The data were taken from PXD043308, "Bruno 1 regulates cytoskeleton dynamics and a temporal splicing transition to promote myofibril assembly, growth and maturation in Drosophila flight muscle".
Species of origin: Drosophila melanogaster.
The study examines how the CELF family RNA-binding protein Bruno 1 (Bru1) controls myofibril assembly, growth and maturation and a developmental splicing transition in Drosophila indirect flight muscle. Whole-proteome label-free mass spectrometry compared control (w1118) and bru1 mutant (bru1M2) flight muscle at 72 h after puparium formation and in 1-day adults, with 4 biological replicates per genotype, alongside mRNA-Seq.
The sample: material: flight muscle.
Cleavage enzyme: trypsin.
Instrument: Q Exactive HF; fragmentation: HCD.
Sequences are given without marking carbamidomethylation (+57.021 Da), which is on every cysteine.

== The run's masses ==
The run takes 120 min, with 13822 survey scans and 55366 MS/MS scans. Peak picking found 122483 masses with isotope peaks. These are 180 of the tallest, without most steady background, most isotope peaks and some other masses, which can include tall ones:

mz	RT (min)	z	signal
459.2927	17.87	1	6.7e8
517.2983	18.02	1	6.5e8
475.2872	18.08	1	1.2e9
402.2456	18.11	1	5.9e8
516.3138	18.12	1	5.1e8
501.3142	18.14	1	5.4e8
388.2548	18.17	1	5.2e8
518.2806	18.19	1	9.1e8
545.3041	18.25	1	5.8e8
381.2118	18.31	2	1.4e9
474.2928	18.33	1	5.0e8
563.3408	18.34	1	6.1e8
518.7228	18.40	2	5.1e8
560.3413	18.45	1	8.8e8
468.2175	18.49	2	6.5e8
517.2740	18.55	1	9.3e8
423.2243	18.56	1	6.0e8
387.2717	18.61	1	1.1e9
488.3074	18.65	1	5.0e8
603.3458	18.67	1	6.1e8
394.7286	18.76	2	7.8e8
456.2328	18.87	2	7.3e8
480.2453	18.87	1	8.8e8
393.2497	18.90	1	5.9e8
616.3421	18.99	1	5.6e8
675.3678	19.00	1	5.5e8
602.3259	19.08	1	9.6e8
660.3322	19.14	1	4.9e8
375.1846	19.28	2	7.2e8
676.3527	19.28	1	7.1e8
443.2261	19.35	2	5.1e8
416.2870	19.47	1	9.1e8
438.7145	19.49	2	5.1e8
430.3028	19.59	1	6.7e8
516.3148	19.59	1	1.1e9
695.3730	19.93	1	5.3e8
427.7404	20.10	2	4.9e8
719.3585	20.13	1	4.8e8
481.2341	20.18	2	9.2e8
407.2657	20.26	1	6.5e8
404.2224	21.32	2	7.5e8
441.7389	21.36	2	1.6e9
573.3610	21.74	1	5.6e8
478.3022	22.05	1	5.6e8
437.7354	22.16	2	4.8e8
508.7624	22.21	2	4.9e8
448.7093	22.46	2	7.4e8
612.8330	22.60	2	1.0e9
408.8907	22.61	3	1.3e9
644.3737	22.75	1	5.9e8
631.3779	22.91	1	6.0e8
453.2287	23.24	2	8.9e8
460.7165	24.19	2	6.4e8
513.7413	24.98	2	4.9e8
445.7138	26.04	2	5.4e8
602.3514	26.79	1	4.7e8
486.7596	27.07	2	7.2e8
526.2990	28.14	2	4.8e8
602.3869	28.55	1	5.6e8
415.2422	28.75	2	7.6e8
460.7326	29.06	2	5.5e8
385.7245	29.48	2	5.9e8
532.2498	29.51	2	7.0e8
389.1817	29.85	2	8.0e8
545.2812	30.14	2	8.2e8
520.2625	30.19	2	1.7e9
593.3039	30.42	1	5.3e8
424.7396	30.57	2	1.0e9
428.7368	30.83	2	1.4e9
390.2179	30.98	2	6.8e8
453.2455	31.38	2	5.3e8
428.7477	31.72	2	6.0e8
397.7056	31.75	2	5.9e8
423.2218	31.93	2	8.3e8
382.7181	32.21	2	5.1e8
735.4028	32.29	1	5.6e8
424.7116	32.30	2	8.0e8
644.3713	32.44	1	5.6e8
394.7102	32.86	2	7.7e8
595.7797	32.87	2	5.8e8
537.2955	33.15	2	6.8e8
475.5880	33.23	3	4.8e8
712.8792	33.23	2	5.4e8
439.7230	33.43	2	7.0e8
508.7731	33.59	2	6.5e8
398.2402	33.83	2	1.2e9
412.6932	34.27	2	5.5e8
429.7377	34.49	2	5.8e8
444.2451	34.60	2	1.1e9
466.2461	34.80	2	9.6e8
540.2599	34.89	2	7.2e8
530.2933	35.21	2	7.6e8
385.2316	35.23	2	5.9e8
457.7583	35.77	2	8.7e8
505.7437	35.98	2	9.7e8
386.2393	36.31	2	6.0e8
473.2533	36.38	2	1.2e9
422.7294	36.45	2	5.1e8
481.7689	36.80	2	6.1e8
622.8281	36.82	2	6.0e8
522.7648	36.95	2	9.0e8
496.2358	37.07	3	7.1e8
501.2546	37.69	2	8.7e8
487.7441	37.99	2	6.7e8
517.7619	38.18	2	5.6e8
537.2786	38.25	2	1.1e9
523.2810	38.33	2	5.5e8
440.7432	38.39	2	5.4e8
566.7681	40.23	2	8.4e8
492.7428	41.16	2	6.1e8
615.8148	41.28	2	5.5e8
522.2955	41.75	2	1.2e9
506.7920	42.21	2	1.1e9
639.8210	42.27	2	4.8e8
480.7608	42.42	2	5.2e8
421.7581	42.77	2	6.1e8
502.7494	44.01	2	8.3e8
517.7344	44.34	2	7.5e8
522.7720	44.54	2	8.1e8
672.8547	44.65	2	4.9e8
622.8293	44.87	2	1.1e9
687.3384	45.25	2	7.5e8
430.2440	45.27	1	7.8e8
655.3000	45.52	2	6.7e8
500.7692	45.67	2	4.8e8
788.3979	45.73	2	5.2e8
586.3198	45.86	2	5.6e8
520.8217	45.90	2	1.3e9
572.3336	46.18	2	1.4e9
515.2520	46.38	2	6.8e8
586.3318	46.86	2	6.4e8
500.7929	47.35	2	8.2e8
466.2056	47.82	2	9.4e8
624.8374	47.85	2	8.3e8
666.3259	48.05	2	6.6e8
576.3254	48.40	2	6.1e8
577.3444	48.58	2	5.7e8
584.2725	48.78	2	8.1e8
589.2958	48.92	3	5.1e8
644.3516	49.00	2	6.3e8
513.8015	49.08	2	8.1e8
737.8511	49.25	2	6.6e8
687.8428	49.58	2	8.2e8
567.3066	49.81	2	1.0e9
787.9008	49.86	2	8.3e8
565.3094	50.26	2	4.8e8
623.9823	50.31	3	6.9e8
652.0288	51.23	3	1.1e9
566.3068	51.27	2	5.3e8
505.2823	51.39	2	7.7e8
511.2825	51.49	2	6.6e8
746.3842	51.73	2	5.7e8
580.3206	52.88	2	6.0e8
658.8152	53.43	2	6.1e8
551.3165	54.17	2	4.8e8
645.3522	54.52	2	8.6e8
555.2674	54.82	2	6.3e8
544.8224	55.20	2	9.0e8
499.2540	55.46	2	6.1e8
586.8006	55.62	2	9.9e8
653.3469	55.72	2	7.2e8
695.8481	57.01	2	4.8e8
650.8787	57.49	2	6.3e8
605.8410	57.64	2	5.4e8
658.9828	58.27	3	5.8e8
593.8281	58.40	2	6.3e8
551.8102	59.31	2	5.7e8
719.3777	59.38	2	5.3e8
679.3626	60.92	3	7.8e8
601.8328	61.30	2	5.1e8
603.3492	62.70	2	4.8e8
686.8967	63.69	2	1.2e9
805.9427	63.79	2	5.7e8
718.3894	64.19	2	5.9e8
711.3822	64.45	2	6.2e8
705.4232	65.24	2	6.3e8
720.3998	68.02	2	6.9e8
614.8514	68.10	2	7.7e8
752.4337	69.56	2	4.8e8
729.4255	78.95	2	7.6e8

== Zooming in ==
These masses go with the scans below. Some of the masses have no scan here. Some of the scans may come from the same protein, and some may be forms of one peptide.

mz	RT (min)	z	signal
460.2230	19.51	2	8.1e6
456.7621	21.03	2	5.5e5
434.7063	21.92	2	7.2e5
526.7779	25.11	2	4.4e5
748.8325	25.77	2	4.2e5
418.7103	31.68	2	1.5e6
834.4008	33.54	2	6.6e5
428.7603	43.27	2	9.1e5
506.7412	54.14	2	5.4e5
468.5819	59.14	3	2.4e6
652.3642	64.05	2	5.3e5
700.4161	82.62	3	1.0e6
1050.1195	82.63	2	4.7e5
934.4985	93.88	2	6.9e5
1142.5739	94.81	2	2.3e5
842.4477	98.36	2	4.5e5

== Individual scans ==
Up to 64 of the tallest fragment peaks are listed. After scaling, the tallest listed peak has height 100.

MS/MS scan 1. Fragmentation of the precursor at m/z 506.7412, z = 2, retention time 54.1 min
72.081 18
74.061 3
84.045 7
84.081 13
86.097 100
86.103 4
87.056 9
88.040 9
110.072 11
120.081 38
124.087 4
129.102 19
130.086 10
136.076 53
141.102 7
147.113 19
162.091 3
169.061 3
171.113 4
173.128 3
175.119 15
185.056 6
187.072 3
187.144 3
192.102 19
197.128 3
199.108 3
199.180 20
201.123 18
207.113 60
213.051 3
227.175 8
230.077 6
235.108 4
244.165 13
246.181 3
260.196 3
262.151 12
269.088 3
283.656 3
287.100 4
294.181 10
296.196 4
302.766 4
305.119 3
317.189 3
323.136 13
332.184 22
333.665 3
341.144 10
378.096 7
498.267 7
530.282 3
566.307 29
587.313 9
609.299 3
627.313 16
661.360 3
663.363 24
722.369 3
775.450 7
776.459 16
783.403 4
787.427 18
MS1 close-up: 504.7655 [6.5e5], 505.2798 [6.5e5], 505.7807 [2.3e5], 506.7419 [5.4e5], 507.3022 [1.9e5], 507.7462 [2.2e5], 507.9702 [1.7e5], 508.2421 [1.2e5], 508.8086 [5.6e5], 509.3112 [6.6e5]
Labelled peaks: immonium V = 72.081, immonium E-H2O = 84.045, immonium K-NH3 = 84.081, immonium N = 87.056, a(1) = 88.040, immonium F = 120.081, y(1)-H2O = 129.102, y(1)-NH3 = 130.086, y(1) = 147.113, b(2)-NH3 = 213.051, b(2) = 230.077, b(3)-H2O = 269.088, b(3) = 287.100, y(2) = 294.181, y(4) = 498.267, y(5)-H2O = 609.299, y(5) = 627.313, y(7) = 783.403
Peptide: DNGVEGFFK
Est. probability: 0.99

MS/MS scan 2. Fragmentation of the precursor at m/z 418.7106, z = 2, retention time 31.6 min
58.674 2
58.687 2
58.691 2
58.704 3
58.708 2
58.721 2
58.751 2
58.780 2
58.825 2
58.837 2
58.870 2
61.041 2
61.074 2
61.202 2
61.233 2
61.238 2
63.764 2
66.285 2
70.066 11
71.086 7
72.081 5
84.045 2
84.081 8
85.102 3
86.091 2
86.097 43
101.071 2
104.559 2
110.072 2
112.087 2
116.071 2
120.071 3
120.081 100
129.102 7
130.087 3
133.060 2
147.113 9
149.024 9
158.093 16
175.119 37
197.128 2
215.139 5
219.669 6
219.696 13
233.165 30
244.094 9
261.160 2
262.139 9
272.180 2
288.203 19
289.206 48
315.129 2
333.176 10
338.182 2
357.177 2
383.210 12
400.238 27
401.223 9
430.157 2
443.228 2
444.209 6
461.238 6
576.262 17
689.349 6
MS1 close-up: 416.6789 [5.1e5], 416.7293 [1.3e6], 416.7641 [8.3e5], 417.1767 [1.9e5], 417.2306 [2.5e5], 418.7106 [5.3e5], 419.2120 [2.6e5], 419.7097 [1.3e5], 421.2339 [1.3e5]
Labelled peaks: immonium Q-NH3 = 84.045, immonium K-NH3 = 84.081, immonium L/I = 86.097, immonium Q = 101.071, immonium F = 120.081, y(1)-H2O = 129.102, y(1)-NH3 = 130.087, y(1) = 147.113, a(2) = 233.165, internal DQ = 244.094, b(2) = 261.160, y(2) = 262.139, internal DQA = 315.129, y(3) = 333.176, internal LDQ = 357.177, internal DQAD = 430.157, y(4)-H2O = 443.228, y(4)-NH3 = 444.209, y(4) = 461.238, y(5) = 576.262, y(6) = 689.349
Peptide: FLDQADK
Est. probability: 0.99

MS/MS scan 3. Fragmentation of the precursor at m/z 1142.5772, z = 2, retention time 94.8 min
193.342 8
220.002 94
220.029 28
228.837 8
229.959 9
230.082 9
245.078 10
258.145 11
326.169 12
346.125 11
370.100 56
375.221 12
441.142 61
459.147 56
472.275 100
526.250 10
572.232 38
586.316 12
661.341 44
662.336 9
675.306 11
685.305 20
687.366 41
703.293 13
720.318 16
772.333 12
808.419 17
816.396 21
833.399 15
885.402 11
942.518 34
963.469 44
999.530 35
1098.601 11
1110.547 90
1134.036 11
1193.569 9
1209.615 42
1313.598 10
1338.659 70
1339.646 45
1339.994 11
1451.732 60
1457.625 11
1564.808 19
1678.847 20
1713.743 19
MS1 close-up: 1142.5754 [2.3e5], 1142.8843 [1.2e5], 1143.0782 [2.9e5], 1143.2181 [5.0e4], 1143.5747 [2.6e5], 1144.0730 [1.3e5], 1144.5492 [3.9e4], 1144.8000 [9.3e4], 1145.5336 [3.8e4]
Labelled peaks: internal DE = 245.078, internal PLD = 326.169, internal TDE = 346.125, y(3) = 375.221, y(4) = 472.275, y(5) = 586.316, y(6) = 687.366, b(6)-NH3 = 703.293, b(6) = 720.318, y(7) = 816.396, b(7) = 833.399, y(8) = 963.469, y(9) = 1110.547, precursor-NH3++ = 1134.036, y(10) = 1209.615, y(11) = 1338.659, y(12) = 1451.732, y(13) = 1564.808, y(14) = 1678.847
Peptide: ITDEFNLLEVFFETNPLDK
Est. probability: 0.99

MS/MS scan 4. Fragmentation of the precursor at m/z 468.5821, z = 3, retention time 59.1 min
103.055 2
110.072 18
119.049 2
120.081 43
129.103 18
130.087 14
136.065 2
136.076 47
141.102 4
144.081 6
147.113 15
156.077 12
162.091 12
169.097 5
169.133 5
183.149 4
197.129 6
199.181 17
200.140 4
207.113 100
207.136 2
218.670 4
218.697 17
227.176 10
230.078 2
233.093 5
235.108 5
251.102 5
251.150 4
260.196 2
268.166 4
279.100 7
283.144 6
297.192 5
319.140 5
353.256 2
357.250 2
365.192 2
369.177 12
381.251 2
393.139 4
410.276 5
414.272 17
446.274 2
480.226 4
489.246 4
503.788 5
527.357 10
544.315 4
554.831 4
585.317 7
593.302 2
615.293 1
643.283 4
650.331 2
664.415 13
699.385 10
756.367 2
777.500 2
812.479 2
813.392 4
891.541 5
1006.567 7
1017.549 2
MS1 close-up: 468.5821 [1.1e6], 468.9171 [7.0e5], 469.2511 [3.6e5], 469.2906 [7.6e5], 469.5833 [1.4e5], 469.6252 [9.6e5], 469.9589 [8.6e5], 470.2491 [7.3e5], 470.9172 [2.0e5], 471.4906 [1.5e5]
Labelled peaks: immonium H = 110.072, immonium F = 120.081, y(1)-H2O = 129.103, y(1)-NH3 = 130.087, immonium Y = 136.076, y(1) = 147.113, a(2) = 207.113, internal DN = 230.078, b(2) = 235.108, internal YD-CO = 251.102, internal LH = 251.150, y(2) = 260.196, internal LGP = 268.166, internal YD = 279.100, y(3) = 357.250, internal NLH = 365.192, internal LGPL = 381.251, internal YDN = 393.139, y(4) = 414.272, y(8)++ = 446.274, y(9)++ = 503.788, y(5) = 527.357, y(10)++ = 585.317, y(6) = 664.415, y(7) = 777.500, y(8) = 891.541, y(9) = 1006.567
Peptide: SFYDNLHLGPLK
Est. probability: 0.99

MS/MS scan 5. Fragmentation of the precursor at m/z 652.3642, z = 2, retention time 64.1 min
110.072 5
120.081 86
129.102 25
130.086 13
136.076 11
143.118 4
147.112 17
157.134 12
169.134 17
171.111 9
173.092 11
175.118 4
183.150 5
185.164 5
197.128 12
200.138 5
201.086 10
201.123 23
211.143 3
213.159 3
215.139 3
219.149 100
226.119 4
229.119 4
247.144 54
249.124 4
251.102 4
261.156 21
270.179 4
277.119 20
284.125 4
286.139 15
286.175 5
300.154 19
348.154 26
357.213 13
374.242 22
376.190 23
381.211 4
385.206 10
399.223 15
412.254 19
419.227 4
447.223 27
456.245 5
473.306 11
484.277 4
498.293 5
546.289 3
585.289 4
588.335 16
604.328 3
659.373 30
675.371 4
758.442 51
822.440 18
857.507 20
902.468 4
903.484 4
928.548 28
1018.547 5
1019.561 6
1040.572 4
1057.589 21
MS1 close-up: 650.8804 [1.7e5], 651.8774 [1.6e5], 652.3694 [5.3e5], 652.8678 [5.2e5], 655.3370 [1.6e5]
Labelled peaks: immonium F = 120.081, y(1)-H2O = 129.102, y(1)-NH3 = 130.086, internal AV-CO = 143.118, y(1) = 147.112, internal AV = 171.111, internal EA-CO = 173.092, internal VL-CO = 185.164, internal EA = 201.086, internal VL = 213.159, a(2) = 219.149, b(2) = 247.144, internal FE-CO = 249.124, y(2) = 261.156, internal AVV = 270.179, internal FE = 277.119, internal VAD = 286.139, internal EAV = 300.154, internal FEA = 348.154, y(3)-NH3 = 357.213, y(3) = 374.242, b(3) = 376.190, internal VVAD = 385.206, internal EAVV = 399.223, a(4) = 419.227, b(4) = 447.223, y(4) = 473.306, b(5) = 546.289, y(5) = 588.335, y(6) = 659.373, y(7) = 758.442, y(8) = 857.507, y(9) = 928.548, y(10)-NH3 = 1040.572, y(10) = 1057.589
Peptide: VFEAVVADVLNK
Est. probability: 0.99

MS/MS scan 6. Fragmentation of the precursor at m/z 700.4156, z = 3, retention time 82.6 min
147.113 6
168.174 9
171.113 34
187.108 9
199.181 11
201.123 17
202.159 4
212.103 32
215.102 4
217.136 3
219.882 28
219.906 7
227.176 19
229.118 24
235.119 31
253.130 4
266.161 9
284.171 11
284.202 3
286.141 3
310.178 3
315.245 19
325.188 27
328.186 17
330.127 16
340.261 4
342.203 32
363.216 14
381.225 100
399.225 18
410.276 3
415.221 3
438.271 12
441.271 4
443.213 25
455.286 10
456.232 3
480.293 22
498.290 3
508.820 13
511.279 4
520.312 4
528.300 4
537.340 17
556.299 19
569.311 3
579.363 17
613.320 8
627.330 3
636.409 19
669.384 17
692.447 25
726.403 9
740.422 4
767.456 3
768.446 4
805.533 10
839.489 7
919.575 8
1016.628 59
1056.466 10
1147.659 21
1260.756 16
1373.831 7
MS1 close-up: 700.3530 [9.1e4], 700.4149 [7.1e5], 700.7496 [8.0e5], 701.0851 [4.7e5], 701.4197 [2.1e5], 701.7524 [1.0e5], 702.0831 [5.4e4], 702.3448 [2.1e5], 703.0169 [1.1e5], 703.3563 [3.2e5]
Labelled peaks: y(1) = 147.113, b(2) = 171.113, internal DV-CO = 187.108, internal IL-CO = 199.181, internal LD-CO = 201.123, internal PN = 212.103, internal DV = 215.102, internal IL = 227.176, internal LD = 229.118, internal PH = 235.119, y(2)-H2O = 266.161, y(2) = 284.171, b(3) = 284.202, internal PNI = 325.188, internal VLD = 328.186, internal DVD = 330.127, internal ILL = 340.261, internal DIL = 342.203, y(3)-H2O = 363.216, y(3) = 381.225, b(4) = 399.225, internal PNIL = 438.271, internal VDIL = 441.271, internal LDVD = 443.213, internal DILL = 455.286, y(4) = 480.293, b(5) = 498.290, y(9)++ = 508.820, internal PNILV = 537.340, y(5) = 579.363, b(6) = 613.320, internal PNILVV = 636.409, y(6) = 692.447, b(7) = 726.403, y(7) = 805.533, b(8) = 839.489, y(8) = 919.575, y(9) = 1016.628, y(10) = 1147.659, y(11) = 1260.756, y(12) = 1373.831
Peptide: AVLDVDILLMPNILVVPHK
Est. probability: 0.99

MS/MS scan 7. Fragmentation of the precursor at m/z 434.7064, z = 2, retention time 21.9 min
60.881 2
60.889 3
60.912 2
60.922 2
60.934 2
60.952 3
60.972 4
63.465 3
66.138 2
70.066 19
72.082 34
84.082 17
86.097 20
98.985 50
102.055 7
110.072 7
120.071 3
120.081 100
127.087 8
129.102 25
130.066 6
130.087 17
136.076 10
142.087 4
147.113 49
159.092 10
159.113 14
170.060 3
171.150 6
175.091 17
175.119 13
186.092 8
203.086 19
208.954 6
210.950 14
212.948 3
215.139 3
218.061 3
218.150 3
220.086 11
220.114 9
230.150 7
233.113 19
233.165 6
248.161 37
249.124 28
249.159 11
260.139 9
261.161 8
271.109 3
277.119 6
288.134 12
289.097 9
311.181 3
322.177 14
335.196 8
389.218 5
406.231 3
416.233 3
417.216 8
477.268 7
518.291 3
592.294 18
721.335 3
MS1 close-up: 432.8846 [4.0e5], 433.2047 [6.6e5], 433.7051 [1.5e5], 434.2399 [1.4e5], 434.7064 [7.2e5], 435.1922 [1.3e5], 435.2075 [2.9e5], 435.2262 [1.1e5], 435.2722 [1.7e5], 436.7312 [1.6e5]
Labelled peaks: immonium K-NH3 = 84.082, immonium E = 102.055, immonium F = 120.081, y(1)-H2O = 129.102, y(1)-NH3 = 130.087, y(1) = 147.113, y(2)-H2O = 230.150, y(2) = 248.161, a(2) = 249.124, b(2) = 277.119, y(6)-NH3++ = 288.134, y(3) = 335.196, y(4) = 406.231, y(5) = 477.268, y(6) = 592.294, y(7) = 721.335
Peptide: FEDAASTK
Est. probability: 0.99

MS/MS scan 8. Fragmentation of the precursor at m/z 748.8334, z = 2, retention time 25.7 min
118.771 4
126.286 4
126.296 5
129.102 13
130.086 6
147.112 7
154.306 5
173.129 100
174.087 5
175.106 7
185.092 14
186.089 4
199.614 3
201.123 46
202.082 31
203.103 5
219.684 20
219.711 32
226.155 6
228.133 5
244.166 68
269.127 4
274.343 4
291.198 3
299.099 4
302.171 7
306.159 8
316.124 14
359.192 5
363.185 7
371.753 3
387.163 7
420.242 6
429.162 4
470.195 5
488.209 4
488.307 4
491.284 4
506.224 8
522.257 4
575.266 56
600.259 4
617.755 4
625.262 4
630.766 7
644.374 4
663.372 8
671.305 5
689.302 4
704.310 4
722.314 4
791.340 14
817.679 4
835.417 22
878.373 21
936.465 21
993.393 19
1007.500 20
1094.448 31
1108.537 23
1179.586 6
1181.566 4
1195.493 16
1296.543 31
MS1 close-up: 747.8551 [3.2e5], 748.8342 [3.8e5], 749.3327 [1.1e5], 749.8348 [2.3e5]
Labelled peaks: y(1)-H2O = 129.102, y(1)-NH3 = 130.086, y(1) = 147.112, a(2) = 173.129, internal TT-CO = 175.106, internal TT-H2O = 185.092, b(2) = 201.123, internal TT = 203.103, b(3) = 302.171, y(3) = 363.185, internal SEPD = 429.162, y(5) = 575.266, y(13)-H2O++ = 689.302, y(6) = 704.310, y(7) = 791.340, y(8) = 878.373, y(9) = 993.393, y(10) = 1094.448, y(11) = 1195.493, y(12) = 1296.543
Peptide: TVTTTDSSEPDSEK
Est. probability: 0.99

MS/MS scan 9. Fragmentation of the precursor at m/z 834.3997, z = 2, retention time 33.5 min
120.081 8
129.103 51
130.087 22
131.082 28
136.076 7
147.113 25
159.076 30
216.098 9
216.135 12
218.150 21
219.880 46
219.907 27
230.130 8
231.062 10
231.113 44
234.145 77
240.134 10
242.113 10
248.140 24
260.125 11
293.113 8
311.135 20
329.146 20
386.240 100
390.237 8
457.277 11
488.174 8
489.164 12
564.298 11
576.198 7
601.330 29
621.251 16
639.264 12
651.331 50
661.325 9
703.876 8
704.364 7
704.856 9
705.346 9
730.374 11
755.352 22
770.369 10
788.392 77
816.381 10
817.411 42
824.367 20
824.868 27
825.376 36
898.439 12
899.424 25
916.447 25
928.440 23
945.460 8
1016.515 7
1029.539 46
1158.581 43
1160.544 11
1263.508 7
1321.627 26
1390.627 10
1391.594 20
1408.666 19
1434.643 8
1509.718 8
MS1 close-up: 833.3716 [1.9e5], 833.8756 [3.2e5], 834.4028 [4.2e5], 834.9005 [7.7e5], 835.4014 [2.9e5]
Labelled peaks: y(1)-H2O = 129.103, y(1)-NH3 = 130.087, a(2) = 131.082, immonium Y = 136.076, y(1) = 147.113, b(2) = 159.076, y(2)-H2O = 216.135, y(2) = 234.145, b(3)-H2O = 242.113, b(3) = 260.125, internal YE = 293.113, b(4)-H2O = 329.146, y(4) = 390.237, y(6) = 564.298, b(6)-H2O = 621.251, b(6) = 639.264, y(7) = 651.331, y(12)++ = 661.325, y(14)++ = 755.352, y(8)-H2O = 770.369, y(8) = 788.392, y(9)-H2O = 898.439, y(9)-NH3 = 899.424, y(9) = 916.447, y(10) = 1029.539, y(11) = 1158.581, y(12) = 1321.627, y(13) = 1408.666, b(14) = 1434.643, y(14) = 1509.718
Peptide: SATSYELQHSSSGVSK
Est. probability: 0.99

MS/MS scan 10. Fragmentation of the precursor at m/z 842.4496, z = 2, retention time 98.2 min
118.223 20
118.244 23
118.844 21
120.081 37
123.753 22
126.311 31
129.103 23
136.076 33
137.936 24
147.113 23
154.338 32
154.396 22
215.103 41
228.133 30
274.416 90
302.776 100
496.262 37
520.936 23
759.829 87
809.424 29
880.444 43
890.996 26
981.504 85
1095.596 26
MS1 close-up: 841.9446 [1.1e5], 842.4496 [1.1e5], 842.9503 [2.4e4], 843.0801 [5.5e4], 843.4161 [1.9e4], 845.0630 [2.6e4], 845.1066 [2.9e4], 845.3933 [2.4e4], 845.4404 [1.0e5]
Labelled peaks: immonium F = 120.081, y(1)-H2O = 129.103, y(1) = 147.113, b(2) = 215.103, y(4) = 496.262, y(7) = 809.424, y(8) = 880.444, y(9) = 981.504
Peptide: VDLNFLTAIAEMFAK picked at isotope +1
Est. probability: 0.90

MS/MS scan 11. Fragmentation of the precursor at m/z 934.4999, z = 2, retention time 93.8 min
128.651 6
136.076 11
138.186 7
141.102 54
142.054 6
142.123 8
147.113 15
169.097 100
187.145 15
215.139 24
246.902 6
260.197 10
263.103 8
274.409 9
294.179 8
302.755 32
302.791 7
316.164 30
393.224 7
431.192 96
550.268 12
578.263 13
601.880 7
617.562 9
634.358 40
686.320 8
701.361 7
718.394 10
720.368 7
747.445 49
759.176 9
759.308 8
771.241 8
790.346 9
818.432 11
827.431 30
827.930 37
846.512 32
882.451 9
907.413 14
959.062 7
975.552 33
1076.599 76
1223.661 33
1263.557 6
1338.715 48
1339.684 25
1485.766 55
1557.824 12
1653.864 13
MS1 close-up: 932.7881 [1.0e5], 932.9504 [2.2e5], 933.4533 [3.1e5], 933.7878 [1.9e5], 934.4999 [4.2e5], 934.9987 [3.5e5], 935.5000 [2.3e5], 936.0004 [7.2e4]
Labelled peaks: internal PA-CO = 141.102, y(1) = 147.113, internal PA = 169.097, a(2) = 187.145, b(2) = 215.139, y(2) = 260.197, internal FD = 263.103, b(3)-H2O = 294.179, internal PAF = 316.164, internal PAFD = 431.192, internal PAFDF = 578.263, y(5) = 634.358, y(6) = 747.445, y(14)-H2O++ = 818.432, y(14)++ = 827.431, y(14)++ 13C = 827.930, y(7) = 846.512, y(8) = 975.552, y(9) = 1076.599, y(10) = 1223.661, y(12) = 1485.766, y(14) = 1653.864
Peptide: ITPAFDFTEVICTLLK
Est. probability: 0.99

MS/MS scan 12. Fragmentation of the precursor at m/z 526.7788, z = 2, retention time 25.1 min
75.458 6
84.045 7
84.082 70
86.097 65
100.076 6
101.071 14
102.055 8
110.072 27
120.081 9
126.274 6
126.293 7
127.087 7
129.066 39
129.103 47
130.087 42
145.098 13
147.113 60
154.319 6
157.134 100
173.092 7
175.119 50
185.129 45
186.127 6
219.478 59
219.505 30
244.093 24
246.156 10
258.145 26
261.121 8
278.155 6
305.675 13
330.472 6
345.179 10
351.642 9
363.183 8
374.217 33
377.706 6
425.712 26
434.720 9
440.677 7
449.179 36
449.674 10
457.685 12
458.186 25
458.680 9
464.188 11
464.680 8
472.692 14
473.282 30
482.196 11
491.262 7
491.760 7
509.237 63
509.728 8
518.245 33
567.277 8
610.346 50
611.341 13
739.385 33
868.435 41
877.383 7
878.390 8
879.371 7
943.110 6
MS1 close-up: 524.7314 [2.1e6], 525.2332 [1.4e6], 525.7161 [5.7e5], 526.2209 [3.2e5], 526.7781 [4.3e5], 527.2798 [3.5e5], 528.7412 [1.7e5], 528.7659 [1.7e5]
Labelled peaks: immonium E-H2O = 84.045, immonium L/I = 86.097, immonium Q = 101.071, immonium E = 102.055, immonium H = 110.072, a(2) = 157.134, y(1) = 175.119, b(2) = 185.129, y(2) = 246.156, y(5)++ = 305.675, y(3) = 374.217, y(7)-H2O++ = 425.712, y(7)++ = 434.720, y(4) = 473.282, y(8)++ = 491.262, y(8)++ 13C = 491.760, internal LEEH = 509.237, y(5) = 610.346, y(6) = 739.385, y(7) = 868.435
Peptide: ALEEHVQAR
Est. probability: 0.99

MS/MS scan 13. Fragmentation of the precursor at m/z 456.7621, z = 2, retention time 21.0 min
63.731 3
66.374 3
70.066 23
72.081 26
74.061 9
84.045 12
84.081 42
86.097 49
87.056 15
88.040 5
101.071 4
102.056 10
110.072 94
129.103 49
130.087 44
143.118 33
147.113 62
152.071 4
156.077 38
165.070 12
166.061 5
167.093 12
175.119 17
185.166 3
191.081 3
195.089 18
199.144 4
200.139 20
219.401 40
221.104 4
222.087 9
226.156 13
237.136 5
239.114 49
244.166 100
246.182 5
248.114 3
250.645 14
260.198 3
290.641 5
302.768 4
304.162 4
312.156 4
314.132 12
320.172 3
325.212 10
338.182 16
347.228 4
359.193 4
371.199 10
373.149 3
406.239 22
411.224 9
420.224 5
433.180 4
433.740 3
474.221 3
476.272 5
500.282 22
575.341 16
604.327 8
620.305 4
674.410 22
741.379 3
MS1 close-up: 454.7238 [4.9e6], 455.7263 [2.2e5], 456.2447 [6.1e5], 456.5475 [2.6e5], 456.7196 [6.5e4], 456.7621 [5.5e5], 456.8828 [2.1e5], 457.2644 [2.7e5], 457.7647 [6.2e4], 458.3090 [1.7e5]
Labelled peaks: immonium V = 72.081, a(1) = 74.061, immonium E-H2O = 84.045, immonium K-NH3 = 84.081, immonium E = 102.056, immonium H = 110.072, y(1)-H2O = 129.103, y(1)-NH3 = 130.087, y(1) = 147.113, b(2)-H2O = 221.104, b(2) = 239.114, y(2) = 246.182, b(3)-H2O = 320.172, b(3) = 338.182, y(3) = 347.228, y(7)++ = 406.239, y(4) = 476.272, y(5) = 575.341, y(6) = 674.410
Peptide: THVVETVK
Est. probability: 0.99

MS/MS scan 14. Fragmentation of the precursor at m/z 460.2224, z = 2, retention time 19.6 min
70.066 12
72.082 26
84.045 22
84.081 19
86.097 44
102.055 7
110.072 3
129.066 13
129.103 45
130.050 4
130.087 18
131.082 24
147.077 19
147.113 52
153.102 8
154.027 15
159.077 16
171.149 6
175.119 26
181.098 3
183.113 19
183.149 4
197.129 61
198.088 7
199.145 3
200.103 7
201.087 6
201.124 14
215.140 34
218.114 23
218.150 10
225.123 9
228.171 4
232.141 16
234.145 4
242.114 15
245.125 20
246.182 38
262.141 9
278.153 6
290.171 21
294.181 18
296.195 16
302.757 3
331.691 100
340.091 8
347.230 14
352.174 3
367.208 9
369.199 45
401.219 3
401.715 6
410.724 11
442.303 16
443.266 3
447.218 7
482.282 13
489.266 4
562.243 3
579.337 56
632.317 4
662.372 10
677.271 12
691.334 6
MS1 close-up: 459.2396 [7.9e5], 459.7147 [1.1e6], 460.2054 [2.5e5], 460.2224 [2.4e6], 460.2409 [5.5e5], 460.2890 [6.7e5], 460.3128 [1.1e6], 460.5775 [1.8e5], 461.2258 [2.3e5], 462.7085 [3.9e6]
Labelled peaks: immonium V = 72.082, immonium E-H2O = 84.045, immonium K-NH3 = 84.081, a(1) = 102.055, y(1)-H2O = 129.103, y(1)-NH3 = 130.087, y(1) = 147.113, a(2) = 201.124, y(2) = 218.150, y(5) = 489.266, y(7) = 691.334
Peptide: EVSDEAAAK
Est. probability: 0.90

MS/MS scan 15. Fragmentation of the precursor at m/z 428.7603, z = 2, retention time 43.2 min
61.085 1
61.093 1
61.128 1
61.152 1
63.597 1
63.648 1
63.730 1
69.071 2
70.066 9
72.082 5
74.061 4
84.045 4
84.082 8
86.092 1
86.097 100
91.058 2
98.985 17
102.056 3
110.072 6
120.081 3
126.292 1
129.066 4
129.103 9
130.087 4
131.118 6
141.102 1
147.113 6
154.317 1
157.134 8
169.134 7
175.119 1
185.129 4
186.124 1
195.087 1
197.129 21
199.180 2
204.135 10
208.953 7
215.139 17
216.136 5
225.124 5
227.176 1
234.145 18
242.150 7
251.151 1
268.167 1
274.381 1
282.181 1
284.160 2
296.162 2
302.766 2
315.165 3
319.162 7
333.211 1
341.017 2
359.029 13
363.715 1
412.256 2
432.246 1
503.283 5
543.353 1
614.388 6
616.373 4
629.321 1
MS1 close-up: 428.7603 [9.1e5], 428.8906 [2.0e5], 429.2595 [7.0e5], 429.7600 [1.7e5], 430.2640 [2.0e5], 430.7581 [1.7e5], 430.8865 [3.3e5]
Labelled peaks: immonium P = 70.066, immonium V = 72.082, immonium E-H2O = 84.045, immonium K-NH3 = 84.082, immonium L/I = 86.097, a(1) = 102.056, y(1)-H2O = 129.103, y(1)-NH3 = 130.087, y(1) = 147.113, internal IA-CO = 157.134, internal PV-CO = 169.134, internal IA = 185.129, internal PV = 197.129, a(2) = 215.139, y(2)-H2O = 216.136, b(2)-H2O = 225.124, y(2) = 234.145, internal ALP = 282.181, internal PVS = 284.160, b(3)-H2O = 296.162, y(3) = 333.211, y(4)-H2O = 412.256, y(5) = 543.353, y(6) = 614.388
Peptide: EIALPVSK
Est. probability: 0.80

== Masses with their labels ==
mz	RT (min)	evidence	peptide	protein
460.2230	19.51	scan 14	EVSDEAAAK	Vps13
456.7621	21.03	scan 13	THVVETVK	Vps13
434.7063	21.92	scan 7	FEDAASTK	Vps13
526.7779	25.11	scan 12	ALEEHVQAR	futsch
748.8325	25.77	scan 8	TVTTTDSSEPDSEK	futsch
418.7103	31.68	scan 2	FLDQADK	futsch
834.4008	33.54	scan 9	SATSYELQHSSSGVSK	futsch
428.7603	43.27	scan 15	EIALPVSK (uncertain)	Vps13, if the peptide is right
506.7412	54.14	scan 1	DNGVEGFFK	Vps13
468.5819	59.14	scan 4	SFYDNLHLGPLK	Vps13
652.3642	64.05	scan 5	VFEAVVADVLNK	Vps13
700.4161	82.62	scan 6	AVLDVDILLMPNILVVPHK	Vps13
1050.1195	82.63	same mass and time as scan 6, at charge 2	AVLDVDILLMPNILVVPHK	Vps13
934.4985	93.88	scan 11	ITPAFDFTEVICTLLK	Vps13
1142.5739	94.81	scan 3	ITDEFNLLEVFFETNPLDK	Vps13
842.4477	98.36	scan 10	VDLNFLTAIAEMFAK picked at isotope +1	Vps13

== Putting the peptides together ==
- Scans 1, 3, 4, 5, 6, 7, 10, 11, 13 and 14: 10 peptides of Intermembrane lipid transfer protein Vps13 (Vps13, A1Z713). These scans cover residues 2-13, 563-581, 621-628, 648-666, 1090-1097, 2511-2526, 2855-2878, 2905-2916 and 3119-3127 of its 3321 residues. Scan 15 may belong here too.
- Scans 2, 8, 9 and 12: 4 peptides of Microtubule-associated protein futsch (futsch, Q9W596). These scans cover residues 5036-5049, 5098-5113, 5203-5209 and 5214-5222 of its 5495 residues.